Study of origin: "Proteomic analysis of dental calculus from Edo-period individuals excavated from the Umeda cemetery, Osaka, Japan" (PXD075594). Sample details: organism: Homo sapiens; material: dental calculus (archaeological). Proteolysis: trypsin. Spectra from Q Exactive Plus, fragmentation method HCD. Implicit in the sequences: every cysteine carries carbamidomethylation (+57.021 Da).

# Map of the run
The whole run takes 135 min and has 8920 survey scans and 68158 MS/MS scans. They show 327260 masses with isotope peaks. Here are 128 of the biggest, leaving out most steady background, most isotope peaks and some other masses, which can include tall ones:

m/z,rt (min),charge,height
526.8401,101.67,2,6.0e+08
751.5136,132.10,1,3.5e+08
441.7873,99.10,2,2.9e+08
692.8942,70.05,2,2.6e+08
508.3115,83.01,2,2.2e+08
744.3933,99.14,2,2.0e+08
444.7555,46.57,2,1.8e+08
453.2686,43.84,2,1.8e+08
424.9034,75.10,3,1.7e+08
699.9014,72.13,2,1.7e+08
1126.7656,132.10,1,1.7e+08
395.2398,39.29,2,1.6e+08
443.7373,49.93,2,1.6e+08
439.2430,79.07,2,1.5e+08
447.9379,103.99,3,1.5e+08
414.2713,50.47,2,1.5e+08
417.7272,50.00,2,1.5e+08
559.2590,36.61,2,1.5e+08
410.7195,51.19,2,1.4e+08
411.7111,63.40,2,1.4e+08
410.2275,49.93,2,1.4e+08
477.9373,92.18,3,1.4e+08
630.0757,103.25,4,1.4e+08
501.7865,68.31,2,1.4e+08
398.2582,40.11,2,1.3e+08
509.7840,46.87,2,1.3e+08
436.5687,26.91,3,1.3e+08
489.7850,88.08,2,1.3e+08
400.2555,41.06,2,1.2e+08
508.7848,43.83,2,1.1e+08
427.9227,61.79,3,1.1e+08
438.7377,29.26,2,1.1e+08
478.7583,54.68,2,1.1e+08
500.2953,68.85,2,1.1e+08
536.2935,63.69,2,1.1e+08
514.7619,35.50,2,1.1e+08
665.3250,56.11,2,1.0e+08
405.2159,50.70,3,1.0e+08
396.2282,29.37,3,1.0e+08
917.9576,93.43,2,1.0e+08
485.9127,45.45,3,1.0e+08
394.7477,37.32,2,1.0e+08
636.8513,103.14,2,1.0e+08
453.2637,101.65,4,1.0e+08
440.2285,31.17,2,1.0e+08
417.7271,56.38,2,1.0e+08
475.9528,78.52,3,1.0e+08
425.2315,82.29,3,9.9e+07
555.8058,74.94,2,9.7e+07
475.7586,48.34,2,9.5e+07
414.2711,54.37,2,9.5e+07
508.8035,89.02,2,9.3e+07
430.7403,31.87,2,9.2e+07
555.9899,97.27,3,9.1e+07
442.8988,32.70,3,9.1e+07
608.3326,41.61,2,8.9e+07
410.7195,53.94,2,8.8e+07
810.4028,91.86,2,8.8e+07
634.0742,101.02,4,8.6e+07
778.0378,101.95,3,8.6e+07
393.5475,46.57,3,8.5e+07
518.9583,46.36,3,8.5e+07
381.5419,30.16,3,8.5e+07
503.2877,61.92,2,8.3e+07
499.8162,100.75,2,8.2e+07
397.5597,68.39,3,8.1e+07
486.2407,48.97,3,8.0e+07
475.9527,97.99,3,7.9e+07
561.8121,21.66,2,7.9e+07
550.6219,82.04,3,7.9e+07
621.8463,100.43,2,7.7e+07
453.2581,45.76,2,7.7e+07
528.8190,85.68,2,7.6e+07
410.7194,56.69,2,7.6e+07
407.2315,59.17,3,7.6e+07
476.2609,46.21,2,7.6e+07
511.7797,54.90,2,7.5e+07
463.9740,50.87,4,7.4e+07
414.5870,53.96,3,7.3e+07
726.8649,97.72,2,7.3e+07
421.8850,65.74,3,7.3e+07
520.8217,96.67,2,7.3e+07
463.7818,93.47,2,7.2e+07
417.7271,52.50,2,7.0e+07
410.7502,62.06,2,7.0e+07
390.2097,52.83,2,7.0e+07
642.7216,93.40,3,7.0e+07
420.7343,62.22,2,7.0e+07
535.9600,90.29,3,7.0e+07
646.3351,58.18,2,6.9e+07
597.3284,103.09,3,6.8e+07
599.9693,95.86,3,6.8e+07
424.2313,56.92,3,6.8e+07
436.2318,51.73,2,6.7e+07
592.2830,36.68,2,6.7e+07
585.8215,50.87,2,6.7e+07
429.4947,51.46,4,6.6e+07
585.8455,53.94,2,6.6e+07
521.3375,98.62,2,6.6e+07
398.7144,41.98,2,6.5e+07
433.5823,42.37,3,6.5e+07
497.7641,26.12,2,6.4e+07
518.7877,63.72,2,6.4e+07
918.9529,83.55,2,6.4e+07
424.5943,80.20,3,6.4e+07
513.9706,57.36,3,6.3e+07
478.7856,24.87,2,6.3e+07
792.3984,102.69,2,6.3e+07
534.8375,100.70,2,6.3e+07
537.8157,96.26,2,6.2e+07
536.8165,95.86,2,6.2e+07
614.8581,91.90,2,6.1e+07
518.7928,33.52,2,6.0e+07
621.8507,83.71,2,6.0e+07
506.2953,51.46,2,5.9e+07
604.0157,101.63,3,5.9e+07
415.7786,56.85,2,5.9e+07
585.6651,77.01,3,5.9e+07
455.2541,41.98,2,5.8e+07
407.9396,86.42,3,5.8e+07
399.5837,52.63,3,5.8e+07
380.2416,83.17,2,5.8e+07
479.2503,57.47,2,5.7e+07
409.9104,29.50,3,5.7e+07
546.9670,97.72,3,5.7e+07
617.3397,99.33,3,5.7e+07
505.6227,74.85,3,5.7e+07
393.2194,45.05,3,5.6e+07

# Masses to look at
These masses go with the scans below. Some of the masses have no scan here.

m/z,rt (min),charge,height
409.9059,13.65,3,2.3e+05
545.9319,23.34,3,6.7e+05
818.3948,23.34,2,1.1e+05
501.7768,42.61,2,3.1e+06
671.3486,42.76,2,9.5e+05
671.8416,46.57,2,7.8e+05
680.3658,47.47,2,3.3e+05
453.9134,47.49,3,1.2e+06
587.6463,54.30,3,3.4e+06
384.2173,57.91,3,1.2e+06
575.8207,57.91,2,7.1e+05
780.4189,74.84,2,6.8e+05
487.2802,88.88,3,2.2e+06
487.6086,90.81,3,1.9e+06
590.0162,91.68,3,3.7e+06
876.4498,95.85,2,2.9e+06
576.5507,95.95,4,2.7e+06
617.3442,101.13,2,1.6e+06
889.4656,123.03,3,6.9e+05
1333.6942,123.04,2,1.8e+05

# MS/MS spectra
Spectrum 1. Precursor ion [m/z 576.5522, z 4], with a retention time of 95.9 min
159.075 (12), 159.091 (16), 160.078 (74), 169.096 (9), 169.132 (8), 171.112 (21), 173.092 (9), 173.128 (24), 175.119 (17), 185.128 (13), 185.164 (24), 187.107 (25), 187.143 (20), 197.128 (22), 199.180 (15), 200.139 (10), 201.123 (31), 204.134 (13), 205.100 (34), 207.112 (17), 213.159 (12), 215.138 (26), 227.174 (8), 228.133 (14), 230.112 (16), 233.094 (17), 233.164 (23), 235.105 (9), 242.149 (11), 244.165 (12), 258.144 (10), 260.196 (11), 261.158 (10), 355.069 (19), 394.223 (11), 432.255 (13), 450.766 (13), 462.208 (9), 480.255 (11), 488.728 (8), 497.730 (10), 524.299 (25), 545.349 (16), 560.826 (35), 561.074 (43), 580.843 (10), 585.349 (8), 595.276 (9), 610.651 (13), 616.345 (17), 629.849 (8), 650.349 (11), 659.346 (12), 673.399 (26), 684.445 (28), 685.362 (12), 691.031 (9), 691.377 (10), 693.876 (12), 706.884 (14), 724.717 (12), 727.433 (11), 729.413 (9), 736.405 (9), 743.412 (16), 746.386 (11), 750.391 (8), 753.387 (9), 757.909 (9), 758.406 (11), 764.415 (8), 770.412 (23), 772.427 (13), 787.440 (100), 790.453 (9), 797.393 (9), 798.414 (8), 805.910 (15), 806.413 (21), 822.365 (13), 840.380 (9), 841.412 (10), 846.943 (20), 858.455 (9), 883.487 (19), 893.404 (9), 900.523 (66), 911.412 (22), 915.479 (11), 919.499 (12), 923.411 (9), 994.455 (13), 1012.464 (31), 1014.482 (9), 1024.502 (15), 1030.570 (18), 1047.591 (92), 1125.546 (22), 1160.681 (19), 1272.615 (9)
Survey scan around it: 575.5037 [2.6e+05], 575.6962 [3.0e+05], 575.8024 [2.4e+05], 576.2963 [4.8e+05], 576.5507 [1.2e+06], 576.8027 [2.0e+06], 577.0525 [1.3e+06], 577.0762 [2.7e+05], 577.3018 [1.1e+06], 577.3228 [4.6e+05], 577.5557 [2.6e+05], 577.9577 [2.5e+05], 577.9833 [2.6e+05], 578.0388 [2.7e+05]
Annotated peaks: y6 (787.440); y8 (1047.591); y7 (900.523); a2 (205.100); y5 (673.399); y8++ (524.299); y6-NH3 (770.412); y15++ (846.943); y7-NH3 (883.487); y9 (1160.681); y8-NH3 (1030.570); b2 (233.094); TGA internal (230.112); y3 (432.255); y7++ (450.766); y16+++ (610.651); y20+++ (724.717); y6++ (394.223); y16++ (915.479); GAL internal (242.149); y9++ (580.843); y2-H2O (258.144); y19+++ (691.031)
Shortlist: {"MTGALHN[Deamidated]SGTTAIFINQLREK": 0.90}

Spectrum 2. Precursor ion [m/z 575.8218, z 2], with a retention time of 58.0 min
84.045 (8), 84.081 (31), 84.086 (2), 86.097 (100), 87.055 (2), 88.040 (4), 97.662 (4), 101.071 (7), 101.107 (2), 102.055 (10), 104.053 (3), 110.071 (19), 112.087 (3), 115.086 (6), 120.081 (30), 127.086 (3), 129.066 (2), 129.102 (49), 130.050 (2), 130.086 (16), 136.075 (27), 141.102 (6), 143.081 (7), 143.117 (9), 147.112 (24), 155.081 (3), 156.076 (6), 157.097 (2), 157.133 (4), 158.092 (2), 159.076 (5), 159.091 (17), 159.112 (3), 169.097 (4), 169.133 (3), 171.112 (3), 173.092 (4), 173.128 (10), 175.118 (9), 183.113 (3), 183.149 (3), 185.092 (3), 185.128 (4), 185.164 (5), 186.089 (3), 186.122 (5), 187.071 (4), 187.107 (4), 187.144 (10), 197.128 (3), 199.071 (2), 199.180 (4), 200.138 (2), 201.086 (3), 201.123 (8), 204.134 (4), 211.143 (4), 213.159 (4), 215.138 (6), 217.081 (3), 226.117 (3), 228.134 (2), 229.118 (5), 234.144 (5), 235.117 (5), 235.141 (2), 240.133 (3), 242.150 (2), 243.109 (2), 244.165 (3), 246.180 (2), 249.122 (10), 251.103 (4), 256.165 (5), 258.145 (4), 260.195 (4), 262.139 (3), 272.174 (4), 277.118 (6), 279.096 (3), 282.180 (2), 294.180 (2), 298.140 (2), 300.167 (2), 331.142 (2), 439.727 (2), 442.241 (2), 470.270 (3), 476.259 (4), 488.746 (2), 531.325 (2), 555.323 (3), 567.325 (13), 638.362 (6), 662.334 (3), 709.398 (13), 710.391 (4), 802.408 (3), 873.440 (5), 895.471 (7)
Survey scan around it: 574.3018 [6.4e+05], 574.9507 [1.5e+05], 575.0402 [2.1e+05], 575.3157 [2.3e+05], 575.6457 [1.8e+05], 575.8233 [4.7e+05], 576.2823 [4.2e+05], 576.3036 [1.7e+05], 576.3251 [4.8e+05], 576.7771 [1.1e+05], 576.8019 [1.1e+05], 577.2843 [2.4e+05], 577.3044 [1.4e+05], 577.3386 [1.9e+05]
Annotated peaks: L/I immonium (86.097); y1-H2O (129.102); K-NH3 immonium (84.081); y1 (147.112); H immonium (110.071); W immonium (159.091); y1-NH3 (130.086); y5 (567.325); y7 (709.398); y8 (895.471); b2 (143.081); a2 (115.086); y6 (638.362); y2 (234.144); b3 (256.165); y4 (470.270); AAP internal (240.133); K immonium (101.107); b4 (442.241); y8-NH3++ (439.727)
Shortlist: {"AALWAAPHVSK": 0.99}

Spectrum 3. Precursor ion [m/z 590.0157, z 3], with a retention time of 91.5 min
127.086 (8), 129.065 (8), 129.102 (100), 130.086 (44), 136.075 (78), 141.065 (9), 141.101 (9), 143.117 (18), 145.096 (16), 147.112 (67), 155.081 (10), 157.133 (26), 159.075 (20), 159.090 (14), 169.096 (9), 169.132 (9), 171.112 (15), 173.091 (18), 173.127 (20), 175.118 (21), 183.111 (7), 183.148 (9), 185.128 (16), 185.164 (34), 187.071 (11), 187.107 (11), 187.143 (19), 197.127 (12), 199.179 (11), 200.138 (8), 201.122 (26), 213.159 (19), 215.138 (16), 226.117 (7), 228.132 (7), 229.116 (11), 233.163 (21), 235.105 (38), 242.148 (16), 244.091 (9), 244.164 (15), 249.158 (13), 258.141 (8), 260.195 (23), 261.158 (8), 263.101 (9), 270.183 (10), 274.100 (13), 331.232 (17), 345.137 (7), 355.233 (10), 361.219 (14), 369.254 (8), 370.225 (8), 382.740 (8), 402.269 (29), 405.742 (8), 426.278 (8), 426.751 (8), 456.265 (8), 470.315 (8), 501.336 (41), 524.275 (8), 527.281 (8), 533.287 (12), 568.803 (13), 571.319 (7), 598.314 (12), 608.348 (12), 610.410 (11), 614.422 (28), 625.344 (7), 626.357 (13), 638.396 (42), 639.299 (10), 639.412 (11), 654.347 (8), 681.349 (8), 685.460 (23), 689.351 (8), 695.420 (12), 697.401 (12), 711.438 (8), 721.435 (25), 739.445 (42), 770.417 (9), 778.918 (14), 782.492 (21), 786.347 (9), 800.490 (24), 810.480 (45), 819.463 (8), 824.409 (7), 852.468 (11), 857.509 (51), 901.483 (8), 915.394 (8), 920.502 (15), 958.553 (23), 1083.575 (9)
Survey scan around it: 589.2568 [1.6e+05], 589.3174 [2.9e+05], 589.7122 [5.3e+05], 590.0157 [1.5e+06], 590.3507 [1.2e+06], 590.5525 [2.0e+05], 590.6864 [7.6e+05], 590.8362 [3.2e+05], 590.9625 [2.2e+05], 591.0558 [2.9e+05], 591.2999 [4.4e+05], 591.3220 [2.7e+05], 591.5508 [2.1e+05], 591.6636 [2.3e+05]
Annotated peaks: y1-H2O (129.102); y1 (147.112); y9 (857.509); b8 (810.480); y1-NH3 (130.086); b6 (638.396); b7 (739.445); y5 (501.336); a2 (185.164); y4 (402.269); y6 (614.422); AI-CO internal (157.133); b7-H2O (721.435); y8 (800.490); y7 (685.460); y10 (958.553); y2 (260.195); TG internal (159.075); b2 (213.159); AT internal (173.091); VA-CO internal (143.117); y3 (331.232); VAA internal (242.148); AT-CO internal (145.096); AI internal (185.128); VA internal (171.112); b7-H2O++ (361.219); b12-H2O++ (568.803); TGD internal (274.100); b11-H2O++ (533.287); DA internal (187.071); AT-H2O internal (155.081); AIVA internal (355.233); b11 (1083.575); PA-CO internal (141.101); PA internal (169.096); TG-H2O internal (141.065); GDA internal (244.091); b9++ (456.265); b7++ (370.225); b3 (369.254); b8++ (405.742); y17-NH3++ (819.463); ATGD internal (345.137); b13-H2O++ (625.344)
Shortlist: {"IVRTPATATGDAIVAALK": 0.99}

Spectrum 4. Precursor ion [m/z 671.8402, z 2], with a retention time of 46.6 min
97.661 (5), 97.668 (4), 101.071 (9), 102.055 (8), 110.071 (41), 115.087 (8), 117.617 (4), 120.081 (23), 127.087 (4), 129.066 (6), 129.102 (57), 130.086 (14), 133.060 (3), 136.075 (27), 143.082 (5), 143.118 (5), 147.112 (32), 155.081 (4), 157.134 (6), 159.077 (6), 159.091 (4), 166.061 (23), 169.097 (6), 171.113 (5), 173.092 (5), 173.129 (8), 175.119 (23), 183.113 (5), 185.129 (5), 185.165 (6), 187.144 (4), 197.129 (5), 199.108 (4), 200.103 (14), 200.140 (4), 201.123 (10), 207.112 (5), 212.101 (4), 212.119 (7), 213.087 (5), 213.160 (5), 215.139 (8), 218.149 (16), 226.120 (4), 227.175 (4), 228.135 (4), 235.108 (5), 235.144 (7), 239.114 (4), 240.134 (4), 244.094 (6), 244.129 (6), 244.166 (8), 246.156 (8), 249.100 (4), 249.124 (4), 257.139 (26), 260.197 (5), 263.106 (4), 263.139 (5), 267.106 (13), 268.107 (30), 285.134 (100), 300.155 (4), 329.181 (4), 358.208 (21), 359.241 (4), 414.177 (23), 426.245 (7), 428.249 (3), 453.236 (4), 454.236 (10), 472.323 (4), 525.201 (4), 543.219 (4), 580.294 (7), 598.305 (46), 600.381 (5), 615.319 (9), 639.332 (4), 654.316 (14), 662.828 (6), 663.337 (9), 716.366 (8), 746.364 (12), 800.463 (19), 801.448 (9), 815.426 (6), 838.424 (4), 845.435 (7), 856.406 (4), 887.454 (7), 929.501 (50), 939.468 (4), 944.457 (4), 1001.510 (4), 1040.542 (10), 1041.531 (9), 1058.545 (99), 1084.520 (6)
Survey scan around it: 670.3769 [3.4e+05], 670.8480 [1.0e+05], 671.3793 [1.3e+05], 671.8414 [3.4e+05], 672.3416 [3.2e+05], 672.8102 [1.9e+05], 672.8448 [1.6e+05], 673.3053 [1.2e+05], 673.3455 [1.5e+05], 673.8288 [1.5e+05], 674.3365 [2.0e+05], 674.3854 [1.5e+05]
Annotated peaks: b2 (285.134); y9 (1058.545); y8 (929.501); y10++ (598.305); H immonium (110.071); a2 (257.139); F immonium (120.081); b3 (414.177); y1 (175.119); y7 (800.463); AQ internal (200.103); HE internal (267.106); y9-H2O (1040.542); Q immonium (101.071); E immonium (102.055); y2 (246.156); IA-CO internal (157.134); p-H2O++ (662.828); IA internal (185.129); y5 (600.381); II internal (227.175); y4 (472.323); y3 (359.241); HE-H2O internal (249.100); b4 (543.219); HE-CO internal (239.114)
Shortlist: {"FHEQ[Deamidated]EAQIIAR": 0.99}

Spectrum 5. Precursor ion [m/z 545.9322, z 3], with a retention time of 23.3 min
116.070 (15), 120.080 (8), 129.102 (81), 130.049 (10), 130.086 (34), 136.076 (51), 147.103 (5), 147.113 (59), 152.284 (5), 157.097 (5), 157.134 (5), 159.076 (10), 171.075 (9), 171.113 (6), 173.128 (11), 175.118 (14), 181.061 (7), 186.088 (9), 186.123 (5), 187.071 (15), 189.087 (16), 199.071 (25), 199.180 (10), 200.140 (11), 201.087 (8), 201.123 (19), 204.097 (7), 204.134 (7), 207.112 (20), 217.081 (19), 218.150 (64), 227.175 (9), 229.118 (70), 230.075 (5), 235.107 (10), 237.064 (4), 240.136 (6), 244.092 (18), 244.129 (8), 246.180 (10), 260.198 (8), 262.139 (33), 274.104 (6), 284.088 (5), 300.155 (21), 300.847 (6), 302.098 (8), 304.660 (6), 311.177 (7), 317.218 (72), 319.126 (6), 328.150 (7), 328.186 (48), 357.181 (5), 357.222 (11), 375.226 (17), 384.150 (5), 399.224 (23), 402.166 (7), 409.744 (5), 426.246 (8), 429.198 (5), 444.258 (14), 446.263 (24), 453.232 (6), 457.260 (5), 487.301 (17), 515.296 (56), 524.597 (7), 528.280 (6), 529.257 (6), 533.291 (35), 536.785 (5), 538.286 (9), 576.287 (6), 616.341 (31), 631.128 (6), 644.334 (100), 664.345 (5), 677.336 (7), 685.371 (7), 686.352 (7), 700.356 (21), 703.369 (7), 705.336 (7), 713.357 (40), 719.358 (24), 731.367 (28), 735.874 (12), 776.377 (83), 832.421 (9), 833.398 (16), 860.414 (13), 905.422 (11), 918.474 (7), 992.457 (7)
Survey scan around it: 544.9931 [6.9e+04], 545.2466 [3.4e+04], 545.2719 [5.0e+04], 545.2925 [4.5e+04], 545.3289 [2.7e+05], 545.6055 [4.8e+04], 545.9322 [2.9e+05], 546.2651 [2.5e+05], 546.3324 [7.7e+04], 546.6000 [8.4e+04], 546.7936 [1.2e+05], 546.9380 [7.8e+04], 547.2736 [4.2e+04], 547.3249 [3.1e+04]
Annotated peaks: b6 (644.334); y8 (776.377); y1-H2O (129.102); y1 (147.113); b5 (515.296); b7-H2O (713.357); y5 (533.291); y1-NH3 (130.086); y2 (262.139); a6 (616.341); b7 (731.367); y7 (719.358); y4 (446.263); ALD internal (300.155); EGG internal (244.092); a5 (487.301); y3 (375.226); b4 (444.258); b8 (860.414); y9 (905.422); b3 (357.222); a8 (832.421); y2-H2O (244.129); b2-NH3++ (120.080); b4-H2O (426.246); a7 (703.369); y10 (992.457); SEG internal (274.104); b7-H2O++ (357.181)
Shortlist: {"RVTSAESEGGESALDK": 0.99}

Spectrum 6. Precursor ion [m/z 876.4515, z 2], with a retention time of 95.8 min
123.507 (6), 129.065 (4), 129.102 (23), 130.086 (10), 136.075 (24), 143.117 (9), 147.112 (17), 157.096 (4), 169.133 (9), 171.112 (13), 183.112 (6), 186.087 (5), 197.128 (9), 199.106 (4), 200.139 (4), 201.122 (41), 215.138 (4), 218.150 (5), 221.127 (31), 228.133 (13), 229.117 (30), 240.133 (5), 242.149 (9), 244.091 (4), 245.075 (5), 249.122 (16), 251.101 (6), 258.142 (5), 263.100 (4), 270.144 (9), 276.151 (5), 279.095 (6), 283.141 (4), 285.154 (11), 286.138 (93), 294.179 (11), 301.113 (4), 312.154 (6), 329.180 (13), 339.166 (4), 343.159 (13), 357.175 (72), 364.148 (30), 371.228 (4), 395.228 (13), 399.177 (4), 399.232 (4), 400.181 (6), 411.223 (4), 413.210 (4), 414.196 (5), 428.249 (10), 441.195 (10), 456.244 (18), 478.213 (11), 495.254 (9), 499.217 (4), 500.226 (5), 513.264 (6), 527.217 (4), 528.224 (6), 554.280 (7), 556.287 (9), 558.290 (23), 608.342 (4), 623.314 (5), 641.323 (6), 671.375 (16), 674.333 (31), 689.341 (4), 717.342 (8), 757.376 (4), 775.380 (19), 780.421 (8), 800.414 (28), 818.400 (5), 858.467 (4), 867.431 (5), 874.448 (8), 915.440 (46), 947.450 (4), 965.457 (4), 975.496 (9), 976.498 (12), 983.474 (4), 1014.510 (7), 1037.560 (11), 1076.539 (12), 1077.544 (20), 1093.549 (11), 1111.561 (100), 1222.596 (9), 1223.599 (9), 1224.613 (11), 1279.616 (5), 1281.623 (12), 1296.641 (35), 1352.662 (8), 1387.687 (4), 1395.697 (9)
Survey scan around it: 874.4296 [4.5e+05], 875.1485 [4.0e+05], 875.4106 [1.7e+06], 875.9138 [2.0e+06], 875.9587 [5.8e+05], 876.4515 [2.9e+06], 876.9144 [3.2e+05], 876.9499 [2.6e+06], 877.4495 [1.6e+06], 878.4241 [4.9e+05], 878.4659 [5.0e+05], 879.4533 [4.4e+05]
Annotated peaks: y9 (1111.561); b3 (286.138); b4 (357.175); y7 (915.440); a2 (201.122); y11 (1296.641); TF-CO internal (221.127); b2 (229.117); y6 (800.414); Y immonium (136.075); y4 (558.290); y1-H2O (129.102); b5 (456.244); y1 (147.112); TF internal (249.122); y5 (671.375); IG internal (171.112); GAV internal (228.133); a4 (329.180); y3 (395.228); y2 (294.179); VGQ internal (285.154); y9-H2O (1093.549); y10-NH3 13C2 (1224.613); PVDE internal (441.195); a5 (428.249); y1-NH3 (130.086); IGA internal (242.149); y12 (1395.697); y10-NH3 13C (1223.599); b6-H2O (495.254); PV-CO internal (169.133); IG-CO internal (143.117); PV internal (197.128); y9++ (556.287); y10-NH3 (1222.596); PVDEIY internal (717.342); PVDEI internal (554.280); y8 (1014.510); PVD internal (312.154); b6 (513.264); b7 (641.323); GQ internal (186.087); DE internal (245.075); a3 (258.142); b7-H2O (623.314); p-H2O++ (867.431); y11-NH3 (1279.616); b4-H2O (339.166); GQP internal (283.141); VG internal (157.096); GA internal (129.065)
Shortlist: {"DIGAVGQPVDEIYTFK": 0.90}

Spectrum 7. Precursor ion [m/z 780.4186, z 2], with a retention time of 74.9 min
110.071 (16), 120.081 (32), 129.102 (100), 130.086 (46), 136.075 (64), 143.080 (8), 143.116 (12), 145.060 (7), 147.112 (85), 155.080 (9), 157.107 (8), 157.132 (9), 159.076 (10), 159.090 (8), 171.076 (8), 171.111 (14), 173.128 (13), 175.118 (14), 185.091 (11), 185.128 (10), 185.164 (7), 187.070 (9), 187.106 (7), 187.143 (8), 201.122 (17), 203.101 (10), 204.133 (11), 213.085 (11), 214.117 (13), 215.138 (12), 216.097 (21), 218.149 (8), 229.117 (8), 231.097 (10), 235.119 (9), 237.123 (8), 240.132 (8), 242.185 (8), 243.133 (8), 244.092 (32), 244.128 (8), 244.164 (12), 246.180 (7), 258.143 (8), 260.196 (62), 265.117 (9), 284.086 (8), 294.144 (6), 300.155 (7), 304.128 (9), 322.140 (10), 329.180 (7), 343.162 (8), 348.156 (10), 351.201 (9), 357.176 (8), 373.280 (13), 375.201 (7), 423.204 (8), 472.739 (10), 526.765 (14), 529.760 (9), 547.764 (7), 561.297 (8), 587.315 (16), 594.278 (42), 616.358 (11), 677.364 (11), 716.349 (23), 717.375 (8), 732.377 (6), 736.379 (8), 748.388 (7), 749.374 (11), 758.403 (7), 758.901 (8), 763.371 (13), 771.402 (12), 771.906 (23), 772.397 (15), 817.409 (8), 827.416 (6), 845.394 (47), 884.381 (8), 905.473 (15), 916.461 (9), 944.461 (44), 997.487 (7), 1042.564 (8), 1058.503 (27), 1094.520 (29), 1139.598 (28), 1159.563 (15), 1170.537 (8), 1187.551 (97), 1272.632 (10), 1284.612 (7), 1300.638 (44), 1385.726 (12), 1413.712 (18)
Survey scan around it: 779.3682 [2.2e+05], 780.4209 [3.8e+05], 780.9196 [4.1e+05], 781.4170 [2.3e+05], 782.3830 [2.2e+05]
Annotated peaks: y1-H2O (129.102); b10 (1187.551); y1 (147.112); y2 (260.196); b7 (845.394); y1-NH3 (130.086); b8 (944.461); b11 (1300.638); b10++ (594.278); NE internal (244.092); b9 (1058.503); p-NH3++ (771.906); b6 (716.349); NE-CO internal (216.097); b12 (1413.712); TV internal (201.122); b5 (587.315); VN internal (214.117); y3 (373.280); TV-CO internal (173.128); p-H2O++ (771.402); EI-CO internal (215.138); y12-H2O (1385.726); y5 (616.358); ET-H2O internal (213.085); TT-H2O internal (185.091); b8++ (472.739); a11 (1272.632); ET internal (231.097); TT internal (203.101); b9++ (529.760); y2-H2O (242.185); EI internal (243.133); b10-NH3 (1170.537); NEI internal (357.176); b7++ (423.204); VE internal (229.117); EVN internal (343.162)
Shortlist: {"RETTVEEVNEILK": 0.99}

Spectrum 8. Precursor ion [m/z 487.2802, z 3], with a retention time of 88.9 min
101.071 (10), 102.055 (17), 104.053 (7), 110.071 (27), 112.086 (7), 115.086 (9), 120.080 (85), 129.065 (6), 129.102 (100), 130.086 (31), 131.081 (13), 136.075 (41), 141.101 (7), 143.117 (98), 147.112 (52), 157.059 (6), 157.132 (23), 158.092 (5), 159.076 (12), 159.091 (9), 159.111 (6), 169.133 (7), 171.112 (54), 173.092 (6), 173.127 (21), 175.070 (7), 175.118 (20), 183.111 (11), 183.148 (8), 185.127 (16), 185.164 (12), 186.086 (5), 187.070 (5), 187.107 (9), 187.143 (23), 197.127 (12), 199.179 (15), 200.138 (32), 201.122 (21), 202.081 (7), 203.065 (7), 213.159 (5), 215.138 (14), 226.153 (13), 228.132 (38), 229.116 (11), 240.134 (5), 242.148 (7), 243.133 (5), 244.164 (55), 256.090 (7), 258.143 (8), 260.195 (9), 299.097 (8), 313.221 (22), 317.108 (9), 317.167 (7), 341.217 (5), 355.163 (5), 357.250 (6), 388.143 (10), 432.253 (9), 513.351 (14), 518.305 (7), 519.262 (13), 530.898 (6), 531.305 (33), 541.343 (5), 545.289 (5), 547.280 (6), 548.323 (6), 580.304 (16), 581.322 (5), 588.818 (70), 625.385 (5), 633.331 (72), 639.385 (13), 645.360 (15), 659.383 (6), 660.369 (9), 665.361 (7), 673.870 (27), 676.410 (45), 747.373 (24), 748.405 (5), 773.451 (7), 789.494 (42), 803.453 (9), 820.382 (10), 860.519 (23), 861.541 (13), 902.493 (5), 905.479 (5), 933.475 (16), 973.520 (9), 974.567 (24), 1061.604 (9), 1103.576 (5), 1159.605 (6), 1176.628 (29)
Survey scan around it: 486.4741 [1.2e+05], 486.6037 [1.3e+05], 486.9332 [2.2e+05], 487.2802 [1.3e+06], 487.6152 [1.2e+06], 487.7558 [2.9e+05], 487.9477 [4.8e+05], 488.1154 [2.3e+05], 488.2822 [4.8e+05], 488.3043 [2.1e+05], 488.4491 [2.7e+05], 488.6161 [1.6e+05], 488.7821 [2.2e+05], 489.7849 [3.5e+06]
Annotated peaks: y1-H2O (129.102); a2 (143.117); y10++ (588.818); y2 (244.164); b2 (171.112); y1 (147.112); y5 (676.410); y6 (789.494); Y immonium (136.075); y9++ (531.305); y1-NH3 (130.086); y10 (1176.628); y12++ (673.870); y8 (974.567); AL-CO internal (157.132); ID-CO internal (201.122); y10-NH3++ (580.304); AL internal (185.127); y11++ (645.360); y4 (513.351); y2-H2O (226.153); ID internal (229.116); DSNA internal (388.143); DSN internal (317.108); y9 (1061.604); DSN-H2O internal (299.097); DS-CO internal (175.070); y12-NH3++ (665.361); R-NH3 immonium (112.086); SN internal (202.081); DS internal (203.065); y5-NH3 (659.383); y3 (357.250); y10-NH3 (1159.605); NA internal (186.086); b10 (1103.576); NA-CO internal (158.092)
Shortlist: {"IGIDSNALYRLPK": 0.99}

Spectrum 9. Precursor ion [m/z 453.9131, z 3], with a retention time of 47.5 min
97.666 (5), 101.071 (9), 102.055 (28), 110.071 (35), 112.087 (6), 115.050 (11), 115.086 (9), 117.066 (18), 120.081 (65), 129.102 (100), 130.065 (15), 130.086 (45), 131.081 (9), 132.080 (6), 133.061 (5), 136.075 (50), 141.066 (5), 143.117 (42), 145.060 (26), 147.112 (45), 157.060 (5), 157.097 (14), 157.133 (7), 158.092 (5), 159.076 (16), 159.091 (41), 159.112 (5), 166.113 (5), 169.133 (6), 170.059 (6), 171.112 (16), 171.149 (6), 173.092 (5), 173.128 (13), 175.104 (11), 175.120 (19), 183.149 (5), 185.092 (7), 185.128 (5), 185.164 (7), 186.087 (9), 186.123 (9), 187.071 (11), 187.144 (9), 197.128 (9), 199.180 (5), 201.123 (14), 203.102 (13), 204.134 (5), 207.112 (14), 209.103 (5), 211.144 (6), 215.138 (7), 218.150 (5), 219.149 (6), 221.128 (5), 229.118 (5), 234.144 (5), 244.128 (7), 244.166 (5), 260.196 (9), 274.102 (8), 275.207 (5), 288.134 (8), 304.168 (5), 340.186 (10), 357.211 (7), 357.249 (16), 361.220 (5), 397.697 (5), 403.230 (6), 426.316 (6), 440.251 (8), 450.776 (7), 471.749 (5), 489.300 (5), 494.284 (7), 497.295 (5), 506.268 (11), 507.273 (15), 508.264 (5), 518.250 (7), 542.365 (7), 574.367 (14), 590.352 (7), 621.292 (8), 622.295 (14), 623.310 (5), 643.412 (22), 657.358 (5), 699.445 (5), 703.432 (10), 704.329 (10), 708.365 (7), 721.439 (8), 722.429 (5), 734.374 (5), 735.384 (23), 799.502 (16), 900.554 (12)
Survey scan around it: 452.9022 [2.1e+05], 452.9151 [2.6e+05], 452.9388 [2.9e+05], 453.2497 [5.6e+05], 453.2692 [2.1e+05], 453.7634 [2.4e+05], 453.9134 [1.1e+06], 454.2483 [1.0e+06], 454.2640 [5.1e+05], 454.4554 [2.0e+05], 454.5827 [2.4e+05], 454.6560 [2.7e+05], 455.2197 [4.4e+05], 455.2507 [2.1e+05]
Annotated peaks: y1-H2O (129.102); y1-NH3 (130.086); y1 (147.112); W immonium (159.091); E immonium (102.055); b2 (145.060); y6 (643.412); a2 (117.066); y8 (799.502); y3 (357.249); y9 (900.554); y2 (260.196); b3 (274.102); y5 (542.365); y9++ (450.776)
Shortlist: {"SGEWTGVTGKPIK": 0.99}

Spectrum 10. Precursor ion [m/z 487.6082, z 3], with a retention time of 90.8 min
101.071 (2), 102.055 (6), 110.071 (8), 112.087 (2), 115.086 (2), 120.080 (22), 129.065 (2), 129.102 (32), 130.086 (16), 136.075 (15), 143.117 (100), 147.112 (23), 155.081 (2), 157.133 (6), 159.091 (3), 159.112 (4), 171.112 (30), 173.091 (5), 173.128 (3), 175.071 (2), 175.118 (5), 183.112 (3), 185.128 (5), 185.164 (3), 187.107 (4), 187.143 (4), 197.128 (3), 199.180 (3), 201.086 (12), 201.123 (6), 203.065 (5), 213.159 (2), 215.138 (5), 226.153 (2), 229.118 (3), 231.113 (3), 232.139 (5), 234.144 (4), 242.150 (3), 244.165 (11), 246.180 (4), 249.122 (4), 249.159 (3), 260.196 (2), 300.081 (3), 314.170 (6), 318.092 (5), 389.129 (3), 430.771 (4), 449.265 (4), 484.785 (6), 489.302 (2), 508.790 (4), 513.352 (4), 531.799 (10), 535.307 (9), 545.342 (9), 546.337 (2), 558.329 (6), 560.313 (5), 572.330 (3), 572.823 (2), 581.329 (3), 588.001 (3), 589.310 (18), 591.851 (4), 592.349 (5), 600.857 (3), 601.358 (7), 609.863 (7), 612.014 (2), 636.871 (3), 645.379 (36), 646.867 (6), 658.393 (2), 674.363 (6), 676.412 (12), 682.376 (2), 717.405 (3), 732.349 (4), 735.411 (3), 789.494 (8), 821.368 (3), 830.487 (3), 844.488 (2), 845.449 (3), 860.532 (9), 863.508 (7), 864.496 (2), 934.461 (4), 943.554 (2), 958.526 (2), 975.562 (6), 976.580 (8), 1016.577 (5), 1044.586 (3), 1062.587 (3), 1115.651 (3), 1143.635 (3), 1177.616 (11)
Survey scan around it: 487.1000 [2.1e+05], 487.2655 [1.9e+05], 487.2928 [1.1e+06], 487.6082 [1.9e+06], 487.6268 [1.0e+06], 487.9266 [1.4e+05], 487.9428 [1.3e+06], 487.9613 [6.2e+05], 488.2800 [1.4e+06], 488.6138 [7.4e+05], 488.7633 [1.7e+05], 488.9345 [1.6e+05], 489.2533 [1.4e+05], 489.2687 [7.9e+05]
Relative to scan 8, the neutral mass is about 0.98 Da heavier. The peaks in common include scan 8's b2, y1, y2, y4, y5 and y6. Shifted by that mass, divided by the ion's charge: that scan's y8 to 975.562, y9 to 1062.587, y9++ to 531.799, y10 to 1177.616, y10++ to 589.310.
Annotated peaks: a2 (143.117); y1-H2O (129.102); b2 (171.112); y1 (147.112); y10++ (589.310); y1-NH3 (130.086); Y immonium (136.075); y5 (676.412); y10 (1177.616); y2 (244.165); y9++ (531.799); y7 (860.532); y6 (789.494); y12++ (674.363); ID-CO internal (201.123); y8 (975.562); AL-CO internal (157.133); DS internal (203.065); DSN[Deamidated] internal (318.092); AL internal (185.128); y4 (513.352); y7++ (430.771); DSN[Deamidated]A internal (389.129); y9-H2O (1044.586); DSN[Deamidated]-H2O internal (300.081); ID internal (229.118); y9 (1062.587); y2-H2O (226.153); DS-CO internal (175.071); y8-NH3 (958.526); R-NH3 immonium (112.087); LYRL internal (546.337)
Shortlist: {"IGIDSN[Deamidated]ALYRLPK": 0.99}

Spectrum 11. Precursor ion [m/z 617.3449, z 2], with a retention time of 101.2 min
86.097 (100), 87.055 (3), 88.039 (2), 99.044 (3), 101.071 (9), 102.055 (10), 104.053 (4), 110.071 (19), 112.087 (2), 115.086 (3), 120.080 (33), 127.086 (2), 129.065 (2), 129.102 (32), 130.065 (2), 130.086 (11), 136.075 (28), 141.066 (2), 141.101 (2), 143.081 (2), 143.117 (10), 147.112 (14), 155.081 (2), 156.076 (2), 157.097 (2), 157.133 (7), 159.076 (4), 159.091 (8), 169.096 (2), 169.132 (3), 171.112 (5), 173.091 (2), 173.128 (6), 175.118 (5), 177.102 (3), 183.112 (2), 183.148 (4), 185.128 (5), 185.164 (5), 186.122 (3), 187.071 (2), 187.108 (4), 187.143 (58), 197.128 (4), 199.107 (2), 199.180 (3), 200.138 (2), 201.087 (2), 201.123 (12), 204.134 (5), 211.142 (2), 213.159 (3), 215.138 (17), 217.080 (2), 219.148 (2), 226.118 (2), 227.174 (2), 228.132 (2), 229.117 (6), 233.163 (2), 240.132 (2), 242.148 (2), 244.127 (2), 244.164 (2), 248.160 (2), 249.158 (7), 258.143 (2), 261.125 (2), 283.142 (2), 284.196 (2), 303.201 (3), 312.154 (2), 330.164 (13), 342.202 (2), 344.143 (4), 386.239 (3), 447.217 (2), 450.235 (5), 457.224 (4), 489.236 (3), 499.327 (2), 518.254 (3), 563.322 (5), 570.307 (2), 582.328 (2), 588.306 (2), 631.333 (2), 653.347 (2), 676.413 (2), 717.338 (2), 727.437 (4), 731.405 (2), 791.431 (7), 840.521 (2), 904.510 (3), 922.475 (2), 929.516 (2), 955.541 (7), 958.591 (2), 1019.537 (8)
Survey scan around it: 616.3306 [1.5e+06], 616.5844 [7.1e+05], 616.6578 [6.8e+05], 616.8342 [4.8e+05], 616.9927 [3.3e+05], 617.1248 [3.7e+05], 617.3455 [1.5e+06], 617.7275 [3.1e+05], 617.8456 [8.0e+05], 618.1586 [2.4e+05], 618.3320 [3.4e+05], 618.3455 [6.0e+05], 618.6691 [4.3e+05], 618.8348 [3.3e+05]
Annotated peaks: L/I immonium (86.097); a2 (187.143); y1-H2O (129.102); b2 (215.138); y1 (147.112); b3 (330.164); LD-CO internal (201.123); y1-NH3 (130.086); y9 (1019.537); y7 (791.431); y9-CH4SO (955.541); LD internal (229.117); y2 (204.134); y4 (450.235); y5 (563.322); y2-NH3 (187.108); b2-H2O (197.128); DID internal (344.143); M immonium (104.053); LDID internal (457.224); y3 (303.201); y4-CH4SO (386.239); II-CO internal (199.180); y2-H2O (186.122); DIIM[Oxidation] internal (489.236); y8 (904.510); LDI internal (342.202); II internal (227.174); IM[Oxidation] internal (261.125); D immonium (88.039); b3-H2O (312.154); b6-H2O (653.347); VG internal (157.097)
Shortlist: {"TLDIDIIM[Oxidation]VGK": 0.90}

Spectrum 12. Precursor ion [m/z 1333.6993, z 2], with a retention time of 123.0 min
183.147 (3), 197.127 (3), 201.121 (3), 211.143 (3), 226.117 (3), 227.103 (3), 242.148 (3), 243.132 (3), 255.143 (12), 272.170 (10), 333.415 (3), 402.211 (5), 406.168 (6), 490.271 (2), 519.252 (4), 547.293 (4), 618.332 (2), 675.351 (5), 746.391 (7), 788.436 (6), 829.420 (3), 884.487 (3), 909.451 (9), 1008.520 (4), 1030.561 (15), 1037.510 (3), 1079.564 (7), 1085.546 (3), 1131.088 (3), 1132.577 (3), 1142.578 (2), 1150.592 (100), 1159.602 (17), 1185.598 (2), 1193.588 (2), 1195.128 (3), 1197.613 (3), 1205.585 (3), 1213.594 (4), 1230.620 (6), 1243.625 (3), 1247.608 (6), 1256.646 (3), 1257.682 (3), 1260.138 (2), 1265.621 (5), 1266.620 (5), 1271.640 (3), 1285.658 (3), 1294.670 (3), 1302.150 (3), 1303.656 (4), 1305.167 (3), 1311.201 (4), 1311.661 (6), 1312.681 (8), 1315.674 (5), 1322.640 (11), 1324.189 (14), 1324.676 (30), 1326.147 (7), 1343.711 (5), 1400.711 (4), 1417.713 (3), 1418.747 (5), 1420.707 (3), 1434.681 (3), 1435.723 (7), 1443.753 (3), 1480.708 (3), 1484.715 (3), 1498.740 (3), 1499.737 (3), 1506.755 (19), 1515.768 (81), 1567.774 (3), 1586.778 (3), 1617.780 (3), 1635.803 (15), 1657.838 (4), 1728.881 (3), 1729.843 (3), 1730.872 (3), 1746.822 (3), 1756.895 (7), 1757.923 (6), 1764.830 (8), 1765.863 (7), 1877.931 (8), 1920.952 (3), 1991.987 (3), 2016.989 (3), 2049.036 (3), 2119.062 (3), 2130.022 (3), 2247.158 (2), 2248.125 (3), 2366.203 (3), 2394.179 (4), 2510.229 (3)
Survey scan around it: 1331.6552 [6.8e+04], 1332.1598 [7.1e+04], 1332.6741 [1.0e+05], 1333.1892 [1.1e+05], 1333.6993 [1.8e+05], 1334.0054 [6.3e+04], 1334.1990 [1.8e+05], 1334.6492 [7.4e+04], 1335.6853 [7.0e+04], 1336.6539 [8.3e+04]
Annotated peaks: y12 (1150.592); b13 (1515.768); p-NH3++ (1324.676); y16 (1506.755); b9 (1159.602); b8 (1030.561); y17 (1635.803); p-H2O++ (1324.189); y2-NH3 (255.143); y14 (1322.640); y2 (272.170); y9 (909.451); y19 (1877.931); y18 (1764.830); b16 (1756.895); y15 (1435.723); y8 (746.391); y11 (1079.564); b6 (788.436); b3 (406.168); y13-H2O (1247.608); y7 (675.351); b11 (1343.711); y3-NH3 (402.211); y13 13C (1266.620); y13 (1265.621); y10 (1008.520); b4 (519.252); b15 (1657.838); b23 (2394.179); y5 (547.293); y20-NH3 (2016.989); b13-NH3 13C (1499.737); b23++ (1197.613); y17-H2O (1617.780); b15++ (829.420); QL internal (242.148); y18-H2O (1746.822); IE internal (243.132); b20 (2119.062); b13-NH3 (1498.740); y15-H2O (1417.713); a23 (2366.203); b7-NH3 (884.487); y6 (618.332); y4 (490.271); b9-NH3 (1142.578)
Shortlist: {"YNQLLRIEEALGDAAVYAGAGAFPR with an M+1 precursor": 0.90}

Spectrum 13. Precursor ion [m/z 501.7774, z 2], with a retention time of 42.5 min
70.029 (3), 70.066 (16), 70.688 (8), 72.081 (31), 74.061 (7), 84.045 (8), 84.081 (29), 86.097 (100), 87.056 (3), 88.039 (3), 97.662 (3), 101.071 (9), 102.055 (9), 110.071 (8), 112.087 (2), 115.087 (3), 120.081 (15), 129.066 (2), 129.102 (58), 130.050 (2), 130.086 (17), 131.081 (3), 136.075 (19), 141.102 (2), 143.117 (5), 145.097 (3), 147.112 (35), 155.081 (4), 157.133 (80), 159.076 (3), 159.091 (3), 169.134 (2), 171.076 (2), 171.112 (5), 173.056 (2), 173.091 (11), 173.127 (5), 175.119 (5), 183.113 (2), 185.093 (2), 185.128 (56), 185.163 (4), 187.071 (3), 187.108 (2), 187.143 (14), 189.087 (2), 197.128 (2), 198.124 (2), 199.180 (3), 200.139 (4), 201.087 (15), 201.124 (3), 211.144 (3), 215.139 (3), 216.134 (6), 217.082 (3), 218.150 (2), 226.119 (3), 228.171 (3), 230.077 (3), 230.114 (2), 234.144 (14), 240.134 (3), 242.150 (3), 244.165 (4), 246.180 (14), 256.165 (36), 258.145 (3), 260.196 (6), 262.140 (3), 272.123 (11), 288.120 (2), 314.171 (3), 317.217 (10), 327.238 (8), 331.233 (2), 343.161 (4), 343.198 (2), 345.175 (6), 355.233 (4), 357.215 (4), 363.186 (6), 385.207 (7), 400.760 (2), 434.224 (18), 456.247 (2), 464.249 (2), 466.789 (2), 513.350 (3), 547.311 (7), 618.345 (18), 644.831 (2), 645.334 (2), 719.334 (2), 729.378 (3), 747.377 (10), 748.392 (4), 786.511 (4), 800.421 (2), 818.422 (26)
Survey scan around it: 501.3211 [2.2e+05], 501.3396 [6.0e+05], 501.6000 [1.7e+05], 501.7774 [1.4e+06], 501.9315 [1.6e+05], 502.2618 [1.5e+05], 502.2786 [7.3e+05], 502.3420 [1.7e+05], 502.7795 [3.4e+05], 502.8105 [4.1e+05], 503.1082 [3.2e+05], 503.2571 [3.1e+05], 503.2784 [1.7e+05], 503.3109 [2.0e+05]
Annotated peaks: L/I immonium (86.097); a2 (157.133); y1-H2O (129.102); b2 (185.128); b3 (256.165); y1 (147.112); K-NH3 immonium (84.081); y8 (818.422); y4 (434.224); y6 (618.345); y1-NH3 (130.086); AE internal (201.087); y2 (234.144); AEA internal (272.123); AE-CO internal (173.091); E immonium (102.055); E-H2O immonium (84.045); y5 (547.311); b4 (385.207); y3 (363.186); y3-H2O (345.175); y2-H2O (216.134); a4 (357.215); LAE internal (314.171); Q[Deamidated]S internal (217.082); a3 (228.171); y7-H2O (729.378); b5 (456.247); y8-H2O (800.421); Q[Deamidated]S-CO internal (189.087); AQ[Deamidated]S internal (288.120)
Shortlist: {"ALAEAIAQ[Deamidated]SK": 0.99}

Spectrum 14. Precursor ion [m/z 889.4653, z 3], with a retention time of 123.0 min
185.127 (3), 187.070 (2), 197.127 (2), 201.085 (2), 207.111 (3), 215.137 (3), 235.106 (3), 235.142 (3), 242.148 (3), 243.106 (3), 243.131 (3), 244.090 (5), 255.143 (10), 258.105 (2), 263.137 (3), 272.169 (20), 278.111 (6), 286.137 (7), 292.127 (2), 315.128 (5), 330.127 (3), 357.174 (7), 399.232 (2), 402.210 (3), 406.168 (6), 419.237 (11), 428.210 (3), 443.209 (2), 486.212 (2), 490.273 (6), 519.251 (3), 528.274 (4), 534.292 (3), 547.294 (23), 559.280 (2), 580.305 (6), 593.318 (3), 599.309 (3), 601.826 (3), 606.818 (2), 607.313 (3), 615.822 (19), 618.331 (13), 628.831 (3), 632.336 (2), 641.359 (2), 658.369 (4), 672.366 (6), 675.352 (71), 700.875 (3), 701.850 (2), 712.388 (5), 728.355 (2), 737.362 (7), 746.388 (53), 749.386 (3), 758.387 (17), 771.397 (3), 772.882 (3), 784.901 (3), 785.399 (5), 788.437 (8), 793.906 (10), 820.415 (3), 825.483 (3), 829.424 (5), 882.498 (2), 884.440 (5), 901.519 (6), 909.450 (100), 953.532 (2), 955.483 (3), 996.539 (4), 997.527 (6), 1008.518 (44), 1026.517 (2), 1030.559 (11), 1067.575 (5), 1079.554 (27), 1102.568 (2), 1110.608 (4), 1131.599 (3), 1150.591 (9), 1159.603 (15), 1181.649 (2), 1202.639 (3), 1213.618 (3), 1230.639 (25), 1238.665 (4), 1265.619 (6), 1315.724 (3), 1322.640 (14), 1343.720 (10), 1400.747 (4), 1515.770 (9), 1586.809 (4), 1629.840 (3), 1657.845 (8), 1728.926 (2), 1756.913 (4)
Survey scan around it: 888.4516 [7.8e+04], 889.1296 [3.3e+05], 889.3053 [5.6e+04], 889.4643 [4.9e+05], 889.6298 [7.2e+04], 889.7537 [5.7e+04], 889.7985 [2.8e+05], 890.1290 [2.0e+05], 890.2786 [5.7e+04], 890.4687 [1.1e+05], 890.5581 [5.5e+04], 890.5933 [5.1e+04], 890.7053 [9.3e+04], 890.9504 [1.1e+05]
Annotated peaks: y9 (909.450); y7 (675.352); y8 (746.388); y10 (1008.518); y11 (1079.554); b10 (1230.639); y5 (547.294); y2 (272.169); b10++ (615.822); b13++ (758.387); b9 (1159.603); y14 (1322.640); y6 (618.331); y3 (419.237); b8 (1030.559); b11 (1343.720); b14++ (793.906); y2-NH3 (255.143); b13 (1515.770); y12 (1150.591); b15 (1657.845); b6 (788.437); ALGD internal (357.174); LGD internal (286.137); b11++ (672.366); b9++ (580.305); b7 (901.519); y4 (490.273); b2 (278.111); b3 (406.168); y13 (1265.619); b15++ (829.424); GDA internal (244.090); GDAA internal (315.128); b14-NH3++ (785.399); b16 (1756.913); b12 (1400.747); RIEE internal (528.274); b14 (1586.809); a11 (1315.724); b4 (519.251); YA-CO internal (207.111); y3-NH3 (402.210); b14-H2O++ (784.901); IE internal (243.131); b12++ (700.875); QL internal (242.148); AL internal (185.127); VY-CO internal (235.142); b13-H2O++ (749.386); YA internal (235.106); a10 (1202.639); EEA internal (330.127); b10-NH3++ (607.313); b10-NH3 (1213.618); a15 (1629.840); NQ internal (243.106); b15-H2O++ (820.415); IE-CO internal (215.137); VY internal (263.137); IEEA internal (443.209); b5 (632.336); DAA internal (258.105); YAG internal (292.127); EA internal (201.085); RIE internal (399.232); DA internal (187.070); b10-H2O++ (606.818)
Shortlist: {"YNQLLRIEEALGDAAVYAGAGAFPR with an M+1 precursor": 0.99}

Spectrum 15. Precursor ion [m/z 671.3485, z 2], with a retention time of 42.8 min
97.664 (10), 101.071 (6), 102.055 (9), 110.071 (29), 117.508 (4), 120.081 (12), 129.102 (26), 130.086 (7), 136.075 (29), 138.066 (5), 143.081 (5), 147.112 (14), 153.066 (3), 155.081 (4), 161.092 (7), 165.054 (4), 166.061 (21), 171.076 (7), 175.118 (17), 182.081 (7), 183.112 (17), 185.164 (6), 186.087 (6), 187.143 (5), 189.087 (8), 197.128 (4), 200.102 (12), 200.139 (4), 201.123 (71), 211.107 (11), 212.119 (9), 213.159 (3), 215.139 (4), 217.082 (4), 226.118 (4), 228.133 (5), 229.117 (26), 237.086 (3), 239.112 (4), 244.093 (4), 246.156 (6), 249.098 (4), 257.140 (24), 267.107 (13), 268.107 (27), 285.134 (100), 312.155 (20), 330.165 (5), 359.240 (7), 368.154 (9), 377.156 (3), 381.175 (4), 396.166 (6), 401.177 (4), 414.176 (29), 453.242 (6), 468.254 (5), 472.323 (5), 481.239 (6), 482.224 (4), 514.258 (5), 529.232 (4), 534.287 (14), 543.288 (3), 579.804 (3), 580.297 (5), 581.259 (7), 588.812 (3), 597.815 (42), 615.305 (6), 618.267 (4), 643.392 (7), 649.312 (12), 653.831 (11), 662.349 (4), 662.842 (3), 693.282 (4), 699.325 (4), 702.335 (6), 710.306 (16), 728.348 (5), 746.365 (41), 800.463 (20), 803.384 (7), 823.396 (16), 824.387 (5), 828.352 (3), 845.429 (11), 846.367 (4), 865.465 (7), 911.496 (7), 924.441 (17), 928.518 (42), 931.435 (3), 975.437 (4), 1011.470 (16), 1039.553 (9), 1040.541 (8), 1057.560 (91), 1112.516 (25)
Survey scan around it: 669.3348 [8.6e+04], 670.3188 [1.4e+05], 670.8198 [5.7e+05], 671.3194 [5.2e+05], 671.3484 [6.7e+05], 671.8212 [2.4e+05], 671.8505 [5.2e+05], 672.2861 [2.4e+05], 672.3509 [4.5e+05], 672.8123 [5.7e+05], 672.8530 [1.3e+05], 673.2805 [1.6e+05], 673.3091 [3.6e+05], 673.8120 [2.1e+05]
Against scan 4, the neutral mass is about 0.98 Da lighter. The peaks in common include scan 4's b2, b3, y1, y2, y3, y4 and y7. Moved by the same mass, divided by the ion's charge: that scan's y8 to 928.518, y9 to 1057.560, y10++ to 597.815.
Annotated peaks: b2 (285.134); y9 (1057.560); y8 (928.518); y10++ (597.815); b3 (414.176); H immonium (110.071); a2 (257.140); y7 (800.463); y1 (175.118); F immonium (120.081); E immonium (102.055); y9-H2O (1039.553); y9-NH3 (1040.541); y3 (359.240); y8-NH3 (911.496); y2 (246.156); Q immonium (101.071); b3-H2O (396.166); y4 (472.323); y10-H2O++ (588.812)
Shortlist: {"FHEQEAQIIAR": 0.99}

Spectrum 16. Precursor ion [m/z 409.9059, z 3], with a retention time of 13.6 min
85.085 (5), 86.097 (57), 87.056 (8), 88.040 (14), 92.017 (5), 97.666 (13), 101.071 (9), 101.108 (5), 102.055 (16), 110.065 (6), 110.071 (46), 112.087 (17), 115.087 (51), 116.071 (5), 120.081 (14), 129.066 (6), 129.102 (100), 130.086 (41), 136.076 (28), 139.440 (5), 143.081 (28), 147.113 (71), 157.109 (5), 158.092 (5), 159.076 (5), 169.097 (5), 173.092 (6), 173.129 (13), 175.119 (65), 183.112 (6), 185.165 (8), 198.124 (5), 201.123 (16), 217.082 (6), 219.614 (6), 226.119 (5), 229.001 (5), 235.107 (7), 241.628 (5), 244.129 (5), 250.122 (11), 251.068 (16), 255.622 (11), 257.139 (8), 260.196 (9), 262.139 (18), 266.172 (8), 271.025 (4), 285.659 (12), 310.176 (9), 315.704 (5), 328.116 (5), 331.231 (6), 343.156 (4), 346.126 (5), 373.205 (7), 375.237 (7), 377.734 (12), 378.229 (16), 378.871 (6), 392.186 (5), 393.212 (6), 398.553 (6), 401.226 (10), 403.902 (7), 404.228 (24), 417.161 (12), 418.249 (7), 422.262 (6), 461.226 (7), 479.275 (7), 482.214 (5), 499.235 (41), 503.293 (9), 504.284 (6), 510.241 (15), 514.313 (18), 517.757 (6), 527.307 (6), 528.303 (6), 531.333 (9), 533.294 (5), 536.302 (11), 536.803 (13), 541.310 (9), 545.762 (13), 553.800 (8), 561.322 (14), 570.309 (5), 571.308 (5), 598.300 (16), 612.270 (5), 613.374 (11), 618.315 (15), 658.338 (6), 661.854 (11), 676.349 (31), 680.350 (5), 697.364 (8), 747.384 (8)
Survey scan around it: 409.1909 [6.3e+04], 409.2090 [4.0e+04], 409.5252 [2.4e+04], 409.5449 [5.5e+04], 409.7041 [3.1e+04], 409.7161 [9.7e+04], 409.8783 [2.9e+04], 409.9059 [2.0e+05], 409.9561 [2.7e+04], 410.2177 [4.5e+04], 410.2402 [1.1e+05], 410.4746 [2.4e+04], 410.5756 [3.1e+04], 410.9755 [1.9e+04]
Annotated peaks: y1 (175.119); L/I immonium (86.097); b4 (499.235); p-NH3+++ (404.228); y4-NH3 (514.313); R-NH3 immonium (112.087); b5 (598.300); b4++ (250.122); y5-NH3 (613.374); y3-NH3 (401.226); y4 (531.333); b6 (697.364); a1 (87.056); y4++ (266.172); p-H2O+++ (403.902); y3 (418.249); y8++ (479.275); b9++ (527.307); y7++ (422.262); y1-NH3 (158.092); y1-H2O (157.109); b6-NH3 (680.350); y5++ (315.704); b4-NH3 (482.214); a5 (570.309)
Shortlist: {"NRNNVVLSRR": 0.99}

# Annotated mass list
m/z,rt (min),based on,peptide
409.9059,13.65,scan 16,NRNNVVLSRR
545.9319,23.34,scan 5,RVTSAESEGGESALDK
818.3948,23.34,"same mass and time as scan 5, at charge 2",RVTSAESEGGESALDK
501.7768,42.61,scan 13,ALAEAIAQ[Deamidated]SK
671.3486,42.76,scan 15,FHEQEAQIIAR
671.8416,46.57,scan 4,FHEQ[Deamidated]EAQIIAR
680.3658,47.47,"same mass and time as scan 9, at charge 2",SGEWTGVTGKPIK
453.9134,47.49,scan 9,SGEWTGVTGKPIK
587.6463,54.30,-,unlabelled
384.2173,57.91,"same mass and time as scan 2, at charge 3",AALWAAPHVSK
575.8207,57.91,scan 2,AALWAAPHVSK
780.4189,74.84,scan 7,RETTVEEVNEILK
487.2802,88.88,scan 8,IGIDSNALYRLPK
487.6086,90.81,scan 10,IGIDSN[Deamidated]ALYRLPK
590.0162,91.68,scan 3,IVRTPATATGDAIVAALK
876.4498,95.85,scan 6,DIGAVGQPVDEIYTFK
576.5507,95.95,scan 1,MTGALHN[Deamidated]SGTTAIFINQLREK
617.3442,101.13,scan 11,TLDIDIIM[Oxidation]VGK
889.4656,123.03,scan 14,YNQLLRIEEALGDAAVYAGAGAFPR with an M+1 precursor
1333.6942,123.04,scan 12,YNQLLRIEEALGDAAVYAGAGAFPR with an M+1 precursor